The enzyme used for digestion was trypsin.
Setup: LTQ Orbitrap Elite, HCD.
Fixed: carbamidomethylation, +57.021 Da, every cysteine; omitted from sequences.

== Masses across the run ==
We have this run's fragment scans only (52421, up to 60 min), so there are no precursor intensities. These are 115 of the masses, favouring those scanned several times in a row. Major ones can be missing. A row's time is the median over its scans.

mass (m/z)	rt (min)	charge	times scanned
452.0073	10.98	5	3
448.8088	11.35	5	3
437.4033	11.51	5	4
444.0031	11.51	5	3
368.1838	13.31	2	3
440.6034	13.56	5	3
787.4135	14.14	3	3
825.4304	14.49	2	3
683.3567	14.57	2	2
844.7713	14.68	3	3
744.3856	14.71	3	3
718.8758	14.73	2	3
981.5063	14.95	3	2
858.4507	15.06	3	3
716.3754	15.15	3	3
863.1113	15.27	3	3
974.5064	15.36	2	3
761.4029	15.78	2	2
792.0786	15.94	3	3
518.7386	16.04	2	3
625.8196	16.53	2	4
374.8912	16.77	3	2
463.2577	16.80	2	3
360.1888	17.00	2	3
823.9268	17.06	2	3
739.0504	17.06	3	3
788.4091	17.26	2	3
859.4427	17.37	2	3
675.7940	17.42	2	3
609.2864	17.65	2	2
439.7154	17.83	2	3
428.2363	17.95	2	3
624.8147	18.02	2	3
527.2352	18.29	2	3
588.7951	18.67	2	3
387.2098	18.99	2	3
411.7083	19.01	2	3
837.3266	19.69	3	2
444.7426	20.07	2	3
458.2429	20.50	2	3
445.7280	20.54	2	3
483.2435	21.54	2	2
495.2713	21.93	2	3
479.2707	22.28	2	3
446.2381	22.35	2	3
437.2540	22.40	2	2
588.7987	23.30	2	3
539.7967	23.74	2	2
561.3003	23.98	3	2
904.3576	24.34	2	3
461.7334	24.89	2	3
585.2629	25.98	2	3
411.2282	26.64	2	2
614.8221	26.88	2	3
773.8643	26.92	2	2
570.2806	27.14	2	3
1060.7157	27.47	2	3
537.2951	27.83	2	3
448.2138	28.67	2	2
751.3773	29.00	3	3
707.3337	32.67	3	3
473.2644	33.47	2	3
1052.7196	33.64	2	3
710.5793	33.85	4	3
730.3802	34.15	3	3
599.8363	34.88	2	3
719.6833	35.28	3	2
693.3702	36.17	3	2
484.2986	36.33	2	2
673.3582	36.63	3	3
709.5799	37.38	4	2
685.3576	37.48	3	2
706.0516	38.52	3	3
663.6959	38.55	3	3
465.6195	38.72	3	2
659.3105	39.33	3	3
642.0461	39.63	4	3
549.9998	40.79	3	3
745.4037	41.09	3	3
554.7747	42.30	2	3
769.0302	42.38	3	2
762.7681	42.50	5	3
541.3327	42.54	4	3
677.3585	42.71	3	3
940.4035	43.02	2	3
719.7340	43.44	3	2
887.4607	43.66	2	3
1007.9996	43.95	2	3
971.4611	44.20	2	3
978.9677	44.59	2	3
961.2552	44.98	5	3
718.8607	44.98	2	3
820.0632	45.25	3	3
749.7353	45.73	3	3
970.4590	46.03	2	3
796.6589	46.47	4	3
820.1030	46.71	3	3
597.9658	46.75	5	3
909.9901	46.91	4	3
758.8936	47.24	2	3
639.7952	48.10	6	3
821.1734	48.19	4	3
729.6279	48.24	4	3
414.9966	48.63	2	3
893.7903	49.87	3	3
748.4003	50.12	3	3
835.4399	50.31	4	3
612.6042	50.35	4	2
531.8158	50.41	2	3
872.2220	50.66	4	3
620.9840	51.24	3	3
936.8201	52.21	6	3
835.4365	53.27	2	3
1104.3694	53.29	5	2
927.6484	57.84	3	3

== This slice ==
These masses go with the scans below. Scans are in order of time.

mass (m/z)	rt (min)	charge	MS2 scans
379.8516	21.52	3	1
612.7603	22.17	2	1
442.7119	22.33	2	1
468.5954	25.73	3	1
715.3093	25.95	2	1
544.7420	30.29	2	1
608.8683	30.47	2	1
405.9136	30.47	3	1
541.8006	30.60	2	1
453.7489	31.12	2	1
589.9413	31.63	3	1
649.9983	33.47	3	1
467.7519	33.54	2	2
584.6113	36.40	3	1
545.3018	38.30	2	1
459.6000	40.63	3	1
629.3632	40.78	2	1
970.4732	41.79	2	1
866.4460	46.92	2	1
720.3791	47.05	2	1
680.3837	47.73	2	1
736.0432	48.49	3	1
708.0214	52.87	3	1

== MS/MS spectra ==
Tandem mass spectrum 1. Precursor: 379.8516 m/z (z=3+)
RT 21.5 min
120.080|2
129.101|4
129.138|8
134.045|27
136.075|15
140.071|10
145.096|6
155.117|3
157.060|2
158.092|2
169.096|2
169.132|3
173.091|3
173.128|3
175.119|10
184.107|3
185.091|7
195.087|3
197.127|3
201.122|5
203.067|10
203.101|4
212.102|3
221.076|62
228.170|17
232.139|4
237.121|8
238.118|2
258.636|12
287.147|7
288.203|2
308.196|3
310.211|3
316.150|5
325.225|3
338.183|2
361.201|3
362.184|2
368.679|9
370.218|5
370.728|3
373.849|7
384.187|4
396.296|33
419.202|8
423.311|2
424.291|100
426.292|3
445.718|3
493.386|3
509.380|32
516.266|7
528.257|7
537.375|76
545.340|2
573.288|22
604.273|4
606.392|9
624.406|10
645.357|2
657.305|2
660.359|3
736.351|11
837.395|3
Marked peaks:
573.288,y5
136.075,imm Y
258.636,y4^2
736.351,y6
175.119,y1
368.679,y6^2
419.202,y7^2
373.849,parent-H2O^3
516.266,y4
287.147,y5^2
384.187,b4-H2O
232.139,y2
604.273,b6-H2O
445.718,y8-H2O^2
212.102,b2-H2O
837.395,y7
120.080,imm F
158.092,y1-NH3
362.184,y3-NH3
Plausible peptides: {"QTATYGHFGR": "99%"}

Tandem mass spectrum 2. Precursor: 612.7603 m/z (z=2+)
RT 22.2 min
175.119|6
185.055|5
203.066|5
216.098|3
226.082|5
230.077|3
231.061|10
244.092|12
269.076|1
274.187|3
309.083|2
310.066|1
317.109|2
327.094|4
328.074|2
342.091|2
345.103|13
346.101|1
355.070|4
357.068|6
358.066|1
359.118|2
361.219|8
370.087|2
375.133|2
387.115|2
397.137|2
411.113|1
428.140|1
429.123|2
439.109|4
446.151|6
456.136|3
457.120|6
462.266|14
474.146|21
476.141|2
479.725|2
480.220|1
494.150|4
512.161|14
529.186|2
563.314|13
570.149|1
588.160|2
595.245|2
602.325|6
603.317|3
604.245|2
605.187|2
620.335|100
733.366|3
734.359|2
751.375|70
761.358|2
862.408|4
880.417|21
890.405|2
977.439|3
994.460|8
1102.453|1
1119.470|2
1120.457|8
Marked peaks:
620.335,y6
751.375,y7
474.146,b4
880.417,y8
462.266,y4
345.103,b3
563.314,y5
244.092,int. NE
231.061,b2
361.219,y3
994.460,y9
175.119,y1
602.325,y6-H2O
457.120,b4-NH3
446.151,a4
203.066,a2
226.082,int. NE-H2O
862.408,y8-H2O
327.094,b3-H2O
456.136,b4-H2O
733.366,y7-H2O
977.439,y9-NH3
216.098,int. NE-CO
274.187,y2
230.077,int. DN
375.133,int. NEM
604.245,parent-NH3^2
328.074,b3-NH3
359.118,int. DNE
588.160,b5-NH3
317.109,a3
605.187,b5
Plausible peptides: {"DDNEMGTTSVR": "99%"}

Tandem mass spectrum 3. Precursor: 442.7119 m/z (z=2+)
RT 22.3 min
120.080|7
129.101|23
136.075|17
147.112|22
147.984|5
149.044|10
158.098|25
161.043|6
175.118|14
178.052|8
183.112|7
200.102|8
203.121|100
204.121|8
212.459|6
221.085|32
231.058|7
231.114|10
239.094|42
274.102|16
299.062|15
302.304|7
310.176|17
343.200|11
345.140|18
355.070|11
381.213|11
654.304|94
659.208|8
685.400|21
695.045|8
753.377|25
Marked peaks:
203.121,a2
654.304,y6
753.377,y7
129.101,y1-H2O
147.112,y1
345.140,int. SADA
136.075,imm Y
310.176,y2
274.102,int. SAD
381.213,y3
231.114,b2
Plausible peptides: {"MVSADAYK": "85%", "something else": "15%"}

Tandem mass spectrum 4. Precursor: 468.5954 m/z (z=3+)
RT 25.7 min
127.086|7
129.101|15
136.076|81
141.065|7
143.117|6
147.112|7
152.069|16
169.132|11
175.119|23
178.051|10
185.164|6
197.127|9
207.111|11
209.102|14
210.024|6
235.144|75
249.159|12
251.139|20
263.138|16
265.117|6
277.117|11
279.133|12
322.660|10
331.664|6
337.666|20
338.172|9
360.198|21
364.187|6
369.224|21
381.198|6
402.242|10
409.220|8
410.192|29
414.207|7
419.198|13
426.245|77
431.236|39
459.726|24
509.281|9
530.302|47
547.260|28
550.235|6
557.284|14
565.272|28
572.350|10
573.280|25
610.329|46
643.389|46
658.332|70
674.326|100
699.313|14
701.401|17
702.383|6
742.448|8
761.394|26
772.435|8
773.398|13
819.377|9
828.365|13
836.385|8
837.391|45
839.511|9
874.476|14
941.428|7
Marked peaks:
530.302,y5
643.389,y6
431.236,y4
565.272,b6
547.260,b6-H2O
761.394,b8
175.119,y1
360.198,y3
874.476,b9
209.102,b2
322.660,b7-H2O^2
839.511,y8
742.448,y7
414.207,y4-NH3
381.198,b8^2
331.664,b7^2
Plausible peptides: {"HAPTGTPVLVAGQR": "99%"}

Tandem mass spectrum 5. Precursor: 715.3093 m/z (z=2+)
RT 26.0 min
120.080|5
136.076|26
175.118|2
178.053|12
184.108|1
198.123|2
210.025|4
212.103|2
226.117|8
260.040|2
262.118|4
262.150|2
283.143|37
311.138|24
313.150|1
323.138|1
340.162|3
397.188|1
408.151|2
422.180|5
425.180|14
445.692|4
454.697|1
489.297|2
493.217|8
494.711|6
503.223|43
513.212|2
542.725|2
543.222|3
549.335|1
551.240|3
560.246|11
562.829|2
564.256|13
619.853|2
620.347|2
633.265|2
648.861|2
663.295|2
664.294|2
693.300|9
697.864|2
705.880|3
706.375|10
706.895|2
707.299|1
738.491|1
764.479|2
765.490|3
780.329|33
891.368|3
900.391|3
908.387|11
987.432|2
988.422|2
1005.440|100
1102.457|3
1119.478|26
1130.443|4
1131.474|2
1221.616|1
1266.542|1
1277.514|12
Marked peaks:
1005.440,y9
503.223,y9^2
283.143,a2
780.329,y7
136.076,imm Y
1119.478,y10
311.138,b2
425.180,b3
564.256,y5
908.387,y8
560.246,y10^2
693.300,y6
493.217,y4
226.117,int. PQ
494.711,y9-NH3^2
120.080,imm F
422.180,y3
262.118,int. FN
445.692,y8-H2O^2
551.240,y10-H2O^2
891.368,y8-NH3
1102.457,y10-NH3
340.162,int. NPQ
262.150,y2
175.118,y1
987.432,y9-H2O
212.103,int. NP
633.265,b5-NH3
198.123,int. PQ-CO
408.151,b3-NH3
1266.542,y11
454.697,y8^2
184.108,int. NP-CO
397.188,a3
313.150,int. PQS
Plausible peptides: {"YFNPQSEAACSR": "99%"}

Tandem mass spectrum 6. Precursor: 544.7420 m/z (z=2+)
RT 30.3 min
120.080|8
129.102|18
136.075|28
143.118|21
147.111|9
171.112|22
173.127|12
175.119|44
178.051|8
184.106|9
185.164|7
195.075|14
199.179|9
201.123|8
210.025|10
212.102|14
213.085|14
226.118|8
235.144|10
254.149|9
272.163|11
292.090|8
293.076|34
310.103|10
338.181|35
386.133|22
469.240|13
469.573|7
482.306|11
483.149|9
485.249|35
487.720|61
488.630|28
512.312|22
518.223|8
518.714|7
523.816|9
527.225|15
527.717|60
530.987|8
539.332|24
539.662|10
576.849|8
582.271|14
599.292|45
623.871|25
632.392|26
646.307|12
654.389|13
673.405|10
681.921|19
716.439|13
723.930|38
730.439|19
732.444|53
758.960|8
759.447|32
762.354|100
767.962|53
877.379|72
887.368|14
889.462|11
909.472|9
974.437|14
Marked peaks:
762.354,y5
877.379,y6
487.720,y7^2
599.292,y4
175.119,y1
485.249,y3
338.181,y2
136.075,imm Y
195.075,b2-NH3
212.102,b2
974.437,y7
582.271,y4-NH3
310.103,b3-NH3
184.106,a2
120.080,imm F
Plausible peptides: {"NPDYNFYR": "99%"}

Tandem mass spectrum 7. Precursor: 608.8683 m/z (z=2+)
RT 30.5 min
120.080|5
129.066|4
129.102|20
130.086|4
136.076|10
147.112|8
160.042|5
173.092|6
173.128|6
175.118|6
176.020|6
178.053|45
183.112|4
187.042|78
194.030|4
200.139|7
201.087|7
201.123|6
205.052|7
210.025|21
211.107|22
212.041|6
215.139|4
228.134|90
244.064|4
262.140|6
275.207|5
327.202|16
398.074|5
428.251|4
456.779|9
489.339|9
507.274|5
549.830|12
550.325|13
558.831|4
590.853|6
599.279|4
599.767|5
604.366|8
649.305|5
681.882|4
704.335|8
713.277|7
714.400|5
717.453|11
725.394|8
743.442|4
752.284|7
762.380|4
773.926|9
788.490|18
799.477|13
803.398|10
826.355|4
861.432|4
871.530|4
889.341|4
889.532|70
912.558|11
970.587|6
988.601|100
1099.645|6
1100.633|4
Marked peaks:
988.601,y9
228.134,b2
889.532,y8
211.107,b2-NH3
129.102,y1-H2O
788.490,y7
327.202,b3
550.325,y10-NH3^2
549.830,y10-H2O^2
717.453,y6
489.339,y4
147.112,y1
604.366,y5
200.139,a2
173.128,int. VT-CO
201.123,int. VT
173.092,int. TA
970.587,y9-H2O
275.207,y2
215.139,int. TL
871.530,y8-H2O
183.112,int. VT-H2O
428.251,b4
130.086,y1-NH3
558.831,y10^2
Plausible peptides: {"VQVTALDTLKK with an M+1 precursor": "99%"}

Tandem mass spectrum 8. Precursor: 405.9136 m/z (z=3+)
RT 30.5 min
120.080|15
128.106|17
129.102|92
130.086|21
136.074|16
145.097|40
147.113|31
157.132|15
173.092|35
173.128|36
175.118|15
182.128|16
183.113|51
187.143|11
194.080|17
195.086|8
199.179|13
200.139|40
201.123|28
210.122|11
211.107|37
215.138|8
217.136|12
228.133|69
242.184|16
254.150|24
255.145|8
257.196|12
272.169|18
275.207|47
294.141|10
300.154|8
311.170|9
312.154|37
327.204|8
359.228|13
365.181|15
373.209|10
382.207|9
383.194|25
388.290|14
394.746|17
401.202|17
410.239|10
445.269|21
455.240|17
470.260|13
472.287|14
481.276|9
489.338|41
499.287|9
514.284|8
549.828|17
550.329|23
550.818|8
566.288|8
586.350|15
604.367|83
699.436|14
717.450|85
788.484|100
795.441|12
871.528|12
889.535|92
Marked peaks:
788.484,y7
129.102,y1-H2O
889.535,y8
717.450,y6
604.367,y5
228.133,b2
183.113,int. VT-H2O
275.207,y2
489.338,y4
200.139,a2
145.097,int. TA-CO
211.107,b2-NH3
173.128,int. VT-CO
173.092,int. TA
147.113,y1
201.123,int. VT
550.329,y10-H2O^2+i
445.269,y8^2
130.086,y1-NH3
401.202,int. TALD
549.828,y10-H2O^2
394.746,y7^2
242.184,int. LK
586.350,y5-H2O
388.290,y3
699.436,y6-H2O
359.228,y6^2
257.196,y2-H2O
871.528,y8-H2O
210.122,b2-H2O
187.143,int. TL-CO
410.239,b4-H2O
499.287,b5
481.276,b5-H2O
300.154,int. ALD
327.204,b3
215.138,int. TL
Plausible peptides: {"VQVTALDTLKK": "99%"}

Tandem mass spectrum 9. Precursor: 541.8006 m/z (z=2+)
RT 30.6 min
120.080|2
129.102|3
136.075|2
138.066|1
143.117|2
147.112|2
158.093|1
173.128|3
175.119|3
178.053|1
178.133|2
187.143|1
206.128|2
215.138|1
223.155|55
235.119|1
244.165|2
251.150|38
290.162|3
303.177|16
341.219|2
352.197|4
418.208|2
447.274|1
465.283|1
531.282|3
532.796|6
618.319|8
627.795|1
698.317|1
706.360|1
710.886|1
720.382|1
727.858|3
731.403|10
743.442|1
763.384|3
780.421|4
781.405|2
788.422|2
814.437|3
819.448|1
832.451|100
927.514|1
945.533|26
Marked peaks:
832.451,y8
223.155,a2
251.150,b2
945.533,y9
303.177,y3
731.403,y7
618.319,y6
532.796,parent-H2O^2
780.421,b7
352.197,b3
814.437,y8-H2O
531.282,y5
175.119,y1
418.208,y4
465.283,b4
215.138,int. IT
447.274,b4-H2O
187.143,int. IT-CO
158.093,y1-NH3
Plausible peptides: {"HITLSLDAGR": "99%"}

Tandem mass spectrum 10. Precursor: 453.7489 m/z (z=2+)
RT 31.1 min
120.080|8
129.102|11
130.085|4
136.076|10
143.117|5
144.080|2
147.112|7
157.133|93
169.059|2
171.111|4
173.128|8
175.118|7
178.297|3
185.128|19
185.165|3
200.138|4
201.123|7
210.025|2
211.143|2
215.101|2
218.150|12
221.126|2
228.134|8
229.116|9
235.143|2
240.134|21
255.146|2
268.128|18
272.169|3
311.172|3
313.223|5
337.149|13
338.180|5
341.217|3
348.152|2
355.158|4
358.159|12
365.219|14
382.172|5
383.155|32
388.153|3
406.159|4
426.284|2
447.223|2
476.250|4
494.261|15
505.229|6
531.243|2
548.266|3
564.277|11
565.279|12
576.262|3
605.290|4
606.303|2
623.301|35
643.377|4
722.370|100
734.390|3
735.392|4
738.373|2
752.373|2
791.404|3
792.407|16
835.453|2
Marked peaks:
722.370,y6
157.133,a2
623.301,y5
185.128,b2
494.261,y4
365.219,y3
358.159,int. VEE
218.150,y2
129.102,y1-H2O
229.116,int. VE
120.080,imm F
147.112,y1
201.123,y2-NH3
505.229,int. VEEF
605.290,y5-H2O
200.138,y2-H2O
476.250,y4-H2O
130.085,y1-NH3
406.159,int. EEF
348.152,int. EFA
835.453,y7
Plausible peptides: {"AIVEEFAK": "99%"}

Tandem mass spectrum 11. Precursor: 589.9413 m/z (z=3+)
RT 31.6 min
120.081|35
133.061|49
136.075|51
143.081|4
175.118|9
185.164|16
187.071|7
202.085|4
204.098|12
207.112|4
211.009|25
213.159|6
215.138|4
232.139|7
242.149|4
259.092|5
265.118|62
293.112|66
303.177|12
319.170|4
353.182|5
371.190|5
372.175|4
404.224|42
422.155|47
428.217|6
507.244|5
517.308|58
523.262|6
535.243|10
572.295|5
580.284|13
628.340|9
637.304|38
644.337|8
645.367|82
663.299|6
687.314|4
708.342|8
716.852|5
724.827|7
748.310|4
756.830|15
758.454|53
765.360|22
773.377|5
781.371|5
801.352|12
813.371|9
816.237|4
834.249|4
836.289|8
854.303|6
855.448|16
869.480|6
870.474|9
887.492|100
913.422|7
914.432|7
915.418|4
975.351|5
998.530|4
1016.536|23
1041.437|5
Marked peaks:
136.075,imm Y
120.081,imm F
756.830,y12^2
175.118,y1
813.371,y13^2
724.827,y12-CH4SO^2
914.432,y7+i
913.422,y7
428.217,b8^2
781.371,y13-CH4SO^2
748.310,y12-NH3^2
143.081,b2
Plausible peptides: {"AALGYNHQFDDM[Oxidation]TLR": "85%", "something else": "15%"}

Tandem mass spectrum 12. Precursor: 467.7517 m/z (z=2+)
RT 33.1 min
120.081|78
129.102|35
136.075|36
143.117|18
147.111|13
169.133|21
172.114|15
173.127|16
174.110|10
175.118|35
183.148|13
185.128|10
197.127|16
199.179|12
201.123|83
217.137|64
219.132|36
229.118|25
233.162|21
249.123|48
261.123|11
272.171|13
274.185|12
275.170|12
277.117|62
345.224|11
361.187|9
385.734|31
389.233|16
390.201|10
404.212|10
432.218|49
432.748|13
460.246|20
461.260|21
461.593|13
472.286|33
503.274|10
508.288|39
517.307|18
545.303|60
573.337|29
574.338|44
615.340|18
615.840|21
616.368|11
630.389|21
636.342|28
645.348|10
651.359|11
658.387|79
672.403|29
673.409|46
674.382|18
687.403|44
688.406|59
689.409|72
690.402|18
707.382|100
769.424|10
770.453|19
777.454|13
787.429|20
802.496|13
Marked peaks:
658.387,y6
120.081,imm F
277.117,b2
545.303,y5
432.218,y4
249.123,a2
175.118,y1
787.429,y7
769.424,y7-H2O
390.201,b3
Plausible peptides: {"FEIIAGER": "99%"}
Likely co-fragmented peptide: MIALVEGAK/2 at m/z 466.27, with y1 147.111, y3 275.170, y4 404.212, y6 616.368, y7 687.403

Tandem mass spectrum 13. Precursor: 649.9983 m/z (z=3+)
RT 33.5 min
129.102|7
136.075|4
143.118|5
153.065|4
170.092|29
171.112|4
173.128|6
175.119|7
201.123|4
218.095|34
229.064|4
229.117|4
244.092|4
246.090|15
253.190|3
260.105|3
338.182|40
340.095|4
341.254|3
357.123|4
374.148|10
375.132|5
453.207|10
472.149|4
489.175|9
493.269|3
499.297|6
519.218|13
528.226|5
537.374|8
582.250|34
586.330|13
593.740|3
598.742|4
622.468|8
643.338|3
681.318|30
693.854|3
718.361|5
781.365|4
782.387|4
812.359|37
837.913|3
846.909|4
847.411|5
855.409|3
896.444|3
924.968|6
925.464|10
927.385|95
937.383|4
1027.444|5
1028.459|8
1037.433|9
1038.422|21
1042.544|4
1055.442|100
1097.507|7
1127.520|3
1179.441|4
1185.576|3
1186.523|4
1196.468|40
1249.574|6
Marked peaks:
586.330,y6
925.464,y20^2+i
175.119,y1
129.102,a2
924.968,y20^2
499.297,y5
1249.574,b14
847.411,y18^2+i
846.909,y18^2
782.387,y17^2
1185.576,y13
837.913,b19^2
896.444,y19^2
Plausible peptides: {"VGVEGLAHGDEAGGLSGAPVR": "90%"}
Likely co-fragmented peptide: NMQDMVEDYR/2 at m/z 650.77, with b2 246.090, y2 338.182, b3 374.148, y3 453.207, b4 489.175, y4 582.250, y5 681.318, y6 812.359, y7 927.385, y8 1055.442

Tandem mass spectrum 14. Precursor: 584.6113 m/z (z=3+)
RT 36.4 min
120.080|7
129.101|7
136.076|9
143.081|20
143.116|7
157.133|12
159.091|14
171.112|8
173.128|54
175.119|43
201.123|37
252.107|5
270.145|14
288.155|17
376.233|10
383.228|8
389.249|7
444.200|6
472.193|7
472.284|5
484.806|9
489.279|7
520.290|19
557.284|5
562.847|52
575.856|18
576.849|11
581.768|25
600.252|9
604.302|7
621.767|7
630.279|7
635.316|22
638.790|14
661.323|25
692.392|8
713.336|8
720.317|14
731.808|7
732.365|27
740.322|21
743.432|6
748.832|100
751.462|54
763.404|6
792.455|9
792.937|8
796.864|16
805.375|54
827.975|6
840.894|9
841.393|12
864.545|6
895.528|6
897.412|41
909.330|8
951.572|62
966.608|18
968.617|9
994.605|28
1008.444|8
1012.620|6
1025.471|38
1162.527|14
Relative to scan 11, the neutral mass is about 15.99 Da lighter. Shared peaks include scan 11's b2 and y1. Moved by the same mass, divided by the ion's charge: scan 11's y7 to 897.412, y12^2 to 748.832, y13^2 to 805.375.
Marked peaks:
748.832,y12^2
805.375,y13^2
175.119,y1
897.412,y7
1025.471,y8
581.768,y9^2
635.316,y5
740.322,y12-NH3^2
143.081,b2
520.290,y4
796.864,y13-NH3^2
1162.527,y9
720.317,y11^2
638.790,y10^2
841.393,y14^2+i
840.894,y14^2
136.076,imm Y
1008.444,y8-NH3
171.112,int. LG
389.249,y3
143.116,int. LG-CO
472.193,int. GYNH
630.279,y10-NH3^2
120.080,imm F
252.107,int. NH
Plausible peptides: {"AALGYNHQFDDMTLR": "99%"}

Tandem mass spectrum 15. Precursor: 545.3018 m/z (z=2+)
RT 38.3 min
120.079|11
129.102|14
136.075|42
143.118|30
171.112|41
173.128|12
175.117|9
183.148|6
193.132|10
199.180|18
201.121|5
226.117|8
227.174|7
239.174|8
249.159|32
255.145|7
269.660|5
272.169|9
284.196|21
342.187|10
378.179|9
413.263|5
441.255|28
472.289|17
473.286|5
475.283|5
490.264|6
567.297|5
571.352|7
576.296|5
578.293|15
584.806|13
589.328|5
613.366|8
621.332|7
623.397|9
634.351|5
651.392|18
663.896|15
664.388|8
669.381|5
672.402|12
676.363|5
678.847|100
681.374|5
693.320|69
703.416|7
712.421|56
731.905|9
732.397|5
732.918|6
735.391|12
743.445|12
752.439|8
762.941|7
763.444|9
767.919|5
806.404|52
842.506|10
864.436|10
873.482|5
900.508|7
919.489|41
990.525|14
Marked peaks:
693.320,y6
712.421,b7
806.404,y7
171.112,b2
919.489,y8
143.118,a2
284.196,b3
578.293,y5
990.525,y9
129.102,y1-H2O
378.179,y3
201.121,y2-NH3
Plausible peptides: {"VALIDSLCAK": "99%"}

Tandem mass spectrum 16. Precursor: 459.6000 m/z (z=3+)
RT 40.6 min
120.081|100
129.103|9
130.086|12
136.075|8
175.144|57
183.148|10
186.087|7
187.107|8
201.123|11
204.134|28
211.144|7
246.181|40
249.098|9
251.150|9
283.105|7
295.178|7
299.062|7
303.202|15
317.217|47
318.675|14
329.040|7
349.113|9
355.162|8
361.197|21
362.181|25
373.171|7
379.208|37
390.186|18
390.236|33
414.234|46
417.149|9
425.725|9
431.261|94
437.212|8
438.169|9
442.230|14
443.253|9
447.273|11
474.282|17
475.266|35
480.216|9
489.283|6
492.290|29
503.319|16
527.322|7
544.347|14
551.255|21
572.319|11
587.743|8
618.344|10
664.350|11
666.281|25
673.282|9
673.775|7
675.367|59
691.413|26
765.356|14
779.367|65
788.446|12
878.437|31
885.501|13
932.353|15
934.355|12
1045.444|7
Marked peaks:
675.367,y7
379.208,b3
475.266,b4-NH3
390.236,y4
492.290,b4
204.134,y2
362.181,b3-NH3
361.197,b3-H2O
474.282,b4-H2O
503.319,y5
303.202,y3
885.501,y9
788.446,y8
130.086,y1-NH3
572.319,b5-NH3
618.344,y6
443.253,y9^2
129.103,y1-H2O
187.107,y2-NH3
373.171,int. GDIS
295.178,b5^2
Plausible peptides: {"QLHIPLGDISVGK": "99%"}

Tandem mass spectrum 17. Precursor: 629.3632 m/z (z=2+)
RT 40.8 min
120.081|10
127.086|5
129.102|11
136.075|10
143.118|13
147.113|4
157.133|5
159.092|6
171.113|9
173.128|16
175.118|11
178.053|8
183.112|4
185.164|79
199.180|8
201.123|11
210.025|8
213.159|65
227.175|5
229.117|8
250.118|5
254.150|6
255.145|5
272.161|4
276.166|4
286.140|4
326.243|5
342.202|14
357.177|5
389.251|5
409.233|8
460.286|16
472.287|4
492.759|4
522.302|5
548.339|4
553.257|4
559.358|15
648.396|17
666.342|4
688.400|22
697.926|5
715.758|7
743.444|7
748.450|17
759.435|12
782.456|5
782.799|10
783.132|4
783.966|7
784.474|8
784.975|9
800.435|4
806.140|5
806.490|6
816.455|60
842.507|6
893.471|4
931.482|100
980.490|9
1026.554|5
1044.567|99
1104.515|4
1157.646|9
Marked peaks:
931.482,y9
1044.567,y10
185.164,a2
213.159,b2
816.455,y8
688.400,y6
460.286,y4
559.358,y5
342.202,int. LLD
143.118,int. VA-CO
759.435,y7
201.123,int. LD-CO
175.118,y1
171.113,int. VA
1157.646,y11
199.180,int. LL-CO
229.117,int. LD
1026.554,y10-H2O
389.251,y3
227.175,int. LL
326.243,b3
357.177,int. LDGA
286.140,int. LDG
276.166,y2
Plausible peptides: {"VLLDGAEVALTR with an M+1 precursor": "99%"}

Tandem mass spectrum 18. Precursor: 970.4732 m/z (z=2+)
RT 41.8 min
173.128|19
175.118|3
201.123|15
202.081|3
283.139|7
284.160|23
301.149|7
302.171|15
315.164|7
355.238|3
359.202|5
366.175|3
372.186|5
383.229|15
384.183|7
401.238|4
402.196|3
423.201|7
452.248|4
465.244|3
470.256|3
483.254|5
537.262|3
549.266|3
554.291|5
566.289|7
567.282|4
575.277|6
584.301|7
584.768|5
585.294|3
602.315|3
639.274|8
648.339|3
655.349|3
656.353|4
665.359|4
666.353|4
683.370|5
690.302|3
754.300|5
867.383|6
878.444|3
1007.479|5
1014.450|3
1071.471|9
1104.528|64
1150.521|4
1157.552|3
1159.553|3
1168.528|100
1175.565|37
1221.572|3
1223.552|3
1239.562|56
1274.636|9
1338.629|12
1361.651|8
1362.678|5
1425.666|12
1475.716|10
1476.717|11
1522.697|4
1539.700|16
Marked peaks:
1168.528,y10
1104.528,y10-CH4SO
1239.562,y11
1175.565,y11-CH4SO
284.160,b3-H2O
173.128,a2
1539.700,y14
383.229,b4-H2O
201.123,b2
302.171,b3
1425.666,y13
1338.629,y12
1476.717,y14-CH4SO+i
1475.716,y14-CH4SO
1274.636,y12-CH4SO
1071.471,y9
639.274,y5
283.139,int. VNS-H2O
315.164,int. TVN
423.201,y3
301.149,int. VNS
584.301,b6-H2O
575.277,y5-CH4SO
867.383,y7
754.300,y6
1007.479,y9-CH4SO
683.370,b7-H2O
359.202,y3-CH4SO
584.768,y10^2
372.186,int. NSVA
1150.521,y10-H2O
401.238,b4
602.315,b6
690.302,y6-CH4SO
402.196,int. TVNS
175.118,y1
1014.450,y8
202.081,int. NS
Plausible peptides: {"SITVNSVAPGFIDTDM[Oxidation]TR": "99%"}

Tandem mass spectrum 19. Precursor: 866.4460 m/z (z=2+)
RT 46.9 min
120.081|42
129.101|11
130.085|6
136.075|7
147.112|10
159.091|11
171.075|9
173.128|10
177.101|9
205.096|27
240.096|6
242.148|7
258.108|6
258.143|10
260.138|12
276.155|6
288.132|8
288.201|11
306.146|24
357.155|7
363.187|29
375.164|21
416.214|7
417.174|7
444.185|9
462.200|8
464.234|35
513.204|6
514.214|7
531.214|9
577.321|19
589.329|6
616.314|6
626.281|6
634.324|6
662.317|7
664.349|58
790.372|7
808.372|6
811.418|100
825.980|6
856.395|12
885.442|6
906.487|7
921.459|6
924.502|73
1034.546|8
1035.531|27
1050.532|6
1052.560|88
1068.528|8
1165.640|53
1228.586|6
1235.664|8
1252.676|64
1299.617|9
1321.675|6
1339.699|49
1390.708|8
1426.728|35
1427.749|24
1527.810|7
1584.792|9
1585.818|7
Marked peaks:
811.418,y7
1052.560,y9
924.502,y8
1252.676,y11
664.349,y6
1165.640,y10
1339.699,y12
120.081,imm F
1426.728,y13
464.234,y4
363.187,y3
1035.531,y9-NH3
205.096,b2
306.146,b3
375.164,b4-H2O
577.321,y5
129.101,y1-H2O
258.143,y2-H2O
147.112,y1
1584.792,y15
177.101,a2
288.132,b3-H2O
1068.528,b10
1235.664,y11-NH3
1034.546,y9-H2O
462.200,b5-H2O
790.372,b8-H2O
662.317,b7-H2O
1527.810,y14
906.487,y8-H2O
416.214,int. SSLQ
242.148,int. LQ
1321.675,y12-H2O
921.459,b9
130.085,y1-NH3
276.155,y2
808.372,b8
1050.532,b10-H2O
Plausible peptides: {"FGTSSSLQIFSLTSEK": "90%"}

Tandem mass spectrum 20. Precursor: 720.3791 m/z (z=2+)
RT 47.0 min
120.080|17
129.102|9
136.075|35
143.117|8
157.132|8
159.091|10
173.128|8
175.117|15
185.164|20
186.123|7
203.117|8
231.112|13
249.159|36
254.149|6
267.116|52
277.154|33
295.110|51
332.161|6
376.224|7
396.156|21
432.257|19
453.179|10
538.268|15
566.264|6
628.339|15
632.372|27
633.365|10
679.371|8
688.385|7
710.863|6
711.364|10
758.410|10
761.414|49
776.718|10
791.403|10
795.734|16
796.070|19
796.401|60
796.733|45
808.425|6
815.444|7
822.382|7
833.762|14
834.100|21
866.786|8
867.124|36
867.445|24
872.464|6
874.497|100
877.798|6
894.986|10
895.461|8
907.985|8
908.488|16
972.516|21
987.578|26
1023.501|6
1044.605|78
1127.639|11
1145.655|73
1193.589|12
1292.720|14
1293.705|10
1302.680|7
Marked peaks:
874.497,y8
1044.605,y10
1145.655,y11
267.116,a2
295.110,b2
761.414,y7
632.372,y6
987.578,y9
396.156,b3
432.257,y4
120.080,imm F
538.268,a5
175.117,y1
1292.720,y12
231.112,b2-CH4SO
1127.639,y11-H2O
453.179,b4
688.385,parent-CH4SO^2
332.161,b3-CH4SO
566.264,b5
Plausible peptides: {"M[Oxidation]FTGIIESIGSIR": "99%"}

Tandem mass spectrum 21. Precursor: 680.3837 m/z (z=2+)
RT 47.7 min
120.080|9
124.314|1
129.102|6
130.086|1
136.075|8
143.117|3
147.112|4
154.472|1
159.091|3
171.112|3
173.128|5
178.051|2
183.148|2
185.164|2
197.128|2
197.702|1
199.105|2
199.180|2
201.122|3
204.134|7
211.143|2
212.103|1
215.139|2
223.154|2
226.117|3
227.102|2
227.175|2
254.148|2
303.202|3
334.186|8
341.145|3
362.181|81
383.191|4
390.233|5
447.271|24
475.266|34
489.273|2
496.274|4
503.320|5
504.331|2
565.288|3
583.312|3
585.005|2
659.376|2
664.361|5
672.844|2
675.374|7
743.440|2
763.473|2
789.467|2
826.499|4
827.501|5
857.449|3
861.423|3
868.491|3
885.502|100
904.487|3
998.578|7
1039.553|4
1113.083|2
Relative to scan 16, the neutral mass is about 17.03 Da lighter. The peaks in common include that scan's y2, y3, y4, y5, y7 and y9. Moved by the same mass: scan 16's b3 to 362.181, b4 to 475.266.
Marked peaks:
885.502,y9
362.181,b3
475.266,b4
447.271,a4
334.186,a3
204.134,y2
675.374,y7
998.578,y10
129.102,y1-H2O
390.233,y4
173.128,int. IS-CO
503.320,y5
496.274,int. PLGDI
147.112,y1
383.191,int. PLGD
1039.553,b10-H2O
171.112,int. LG
201.122,int. IS
857.449,b8
303.202,y3
143.117,int. LG-CO
183.148,int. IP-CO
211.143,int. IP
197.128,a2
130.086,y1-NH3
Plausible peptides: {"[Gln->pyro-Glu]-QLHIPLGDISVGK": "99%"}

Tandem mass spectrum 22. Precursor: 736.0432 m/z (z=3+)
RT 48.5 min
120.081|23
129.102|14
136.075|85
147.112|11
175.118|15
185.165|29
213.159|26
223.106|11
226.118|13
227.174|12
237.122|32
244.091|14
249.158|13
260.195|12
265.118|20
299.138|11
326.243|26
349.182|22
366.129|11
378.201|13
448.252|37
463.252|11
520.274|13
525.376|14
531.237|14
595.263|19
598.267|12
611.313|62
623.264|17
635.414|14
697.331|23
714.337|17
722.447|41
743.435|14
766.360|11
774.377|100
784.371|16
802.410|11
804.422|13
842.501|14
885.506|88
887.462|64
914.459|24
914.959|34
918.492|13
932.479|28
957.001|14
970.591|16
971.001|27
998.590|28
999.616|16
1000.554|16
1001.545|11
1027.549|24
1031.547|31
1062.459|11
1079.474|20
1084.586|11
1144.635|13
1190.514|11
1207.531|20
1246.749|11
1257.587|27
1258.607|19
Marked peaks:
885.506,y7
136.075,imm Y
722.447,y6
998.590,y8
326.243,int. VLL
697.331,b6-NH3
120.081,imm F
1207.531,b10
1079.474,b9
595.263,b10-H2O^2
784.371,b7-NH3
129.102,y1-H2O
531.237,b9-H2O^2
635.414,y5
260.195,y2
598.267,b5-NH3
463.252,int. SYVL
147.112,y1
299.138,b5-H2O^2
1190.514,b10-NH3
1062.459,b9-NH3
366.129,int. SYD
Plausible peptides: {"QTTHFVSYDQLYSYVLLK with an M+1 precursor": "90%"}

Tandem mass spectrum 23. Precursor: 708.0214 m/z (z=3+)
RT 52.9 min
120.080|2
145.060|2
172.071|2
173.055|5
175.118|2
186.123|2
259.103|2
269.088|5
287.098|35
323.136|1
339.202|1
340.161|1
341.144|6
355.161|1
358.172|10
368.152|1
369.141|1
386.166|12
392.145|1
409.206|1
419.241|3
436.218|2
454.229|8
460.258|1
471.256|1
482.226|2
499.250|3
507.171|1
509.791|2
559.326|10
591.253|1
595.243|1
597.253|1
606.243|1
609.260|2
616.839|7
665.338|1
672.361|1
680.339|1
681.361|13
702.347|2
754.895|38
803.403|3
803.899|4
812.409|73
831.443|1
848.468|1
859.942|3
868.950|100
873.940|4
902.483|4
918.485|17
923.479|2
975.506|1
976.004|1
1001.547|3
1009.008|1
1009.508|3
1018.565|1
Marked peaks:
868.950,y15^2
812.409,y14^2
754.895,y13^2
287.098,b3
918.485,y16^2
681.361,y12^2
386.166,b4
559.326,y10^2
358.172,a4
616.839,y11^2
269.088,b3-H2O
173.055,b2
803.899,y14-NH3^2
902.483,y8-NH3
859.942,y15-H2O^2
419.241,y3
1001.547,y9-NH3
803.403,y14-H2O^2
499.250,b5
259.103,a3
120.080,imm F
175.118,y1
702.347,parent-NH3^3
482.226,b5-NH3
172.071,int. GN
509.791,y9^2
145.060,a2
976.004,y17^2+i
460.258,y8^2
368.152,b4-H2O
471.256,a5
831.443,y7-NH3
392.145,int. DFE
848.468,y7
507.171,int. DFED
597.253,b6-NH3
369.141,b4-NH3
672.361,y12-H2O^2
975.506,y17^2
Plausible peptides: {"DGNVLDFEDVVASSVRPFR": "99%"}

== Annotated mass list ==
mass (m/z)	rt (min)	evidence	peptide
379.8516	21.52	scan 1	QTATYGHFGR
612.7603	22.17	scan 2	DDNEMGTTSVR
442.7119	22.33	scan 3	MVSADAYK
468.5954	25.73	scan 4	HAPTGTPVLVAGQR
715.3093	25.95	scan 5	YFNPQSEAACSR
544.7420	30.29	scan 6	NPDYNFYR
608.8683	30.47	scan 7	VQVTALDTLKK with an M+1 precursor
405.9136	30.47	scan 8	VQVTALDTLKK
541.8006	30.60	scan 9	HITLSLDAGR
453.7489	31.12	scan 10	AIVEEFAK
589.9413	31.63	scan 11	AALGYNHQFDDM[Oxidation]TLR
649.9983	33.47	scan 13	VGVEGLAHGDEAGGLSGAPVR
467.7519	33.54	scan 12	FEIIAGER
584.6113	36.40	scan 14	AALGYNHQFDDMTLR
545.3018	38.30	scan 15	VALIDSLCAK
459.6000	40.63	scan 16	QLHIPLGDISVGK
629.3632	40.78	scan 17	VLLDGAEVALTR with an M+1 precursor
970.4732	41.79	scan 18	SITVNSVAPGFIDTDM[Oxidation]TR
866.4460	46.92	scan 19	FGTSSSLQIFSLTSEK
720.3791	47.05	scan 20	M[Oxidation]FTGIIESIGSIR
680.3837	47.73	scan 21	[Gln->pyro-Glu]-QLHIPLGDISVGK
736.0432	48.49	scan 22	QTTHFVSYDQLYSYVLLK with an M+1 precursor
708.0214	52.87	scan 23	DGNVLDFEDVVASSVRPFR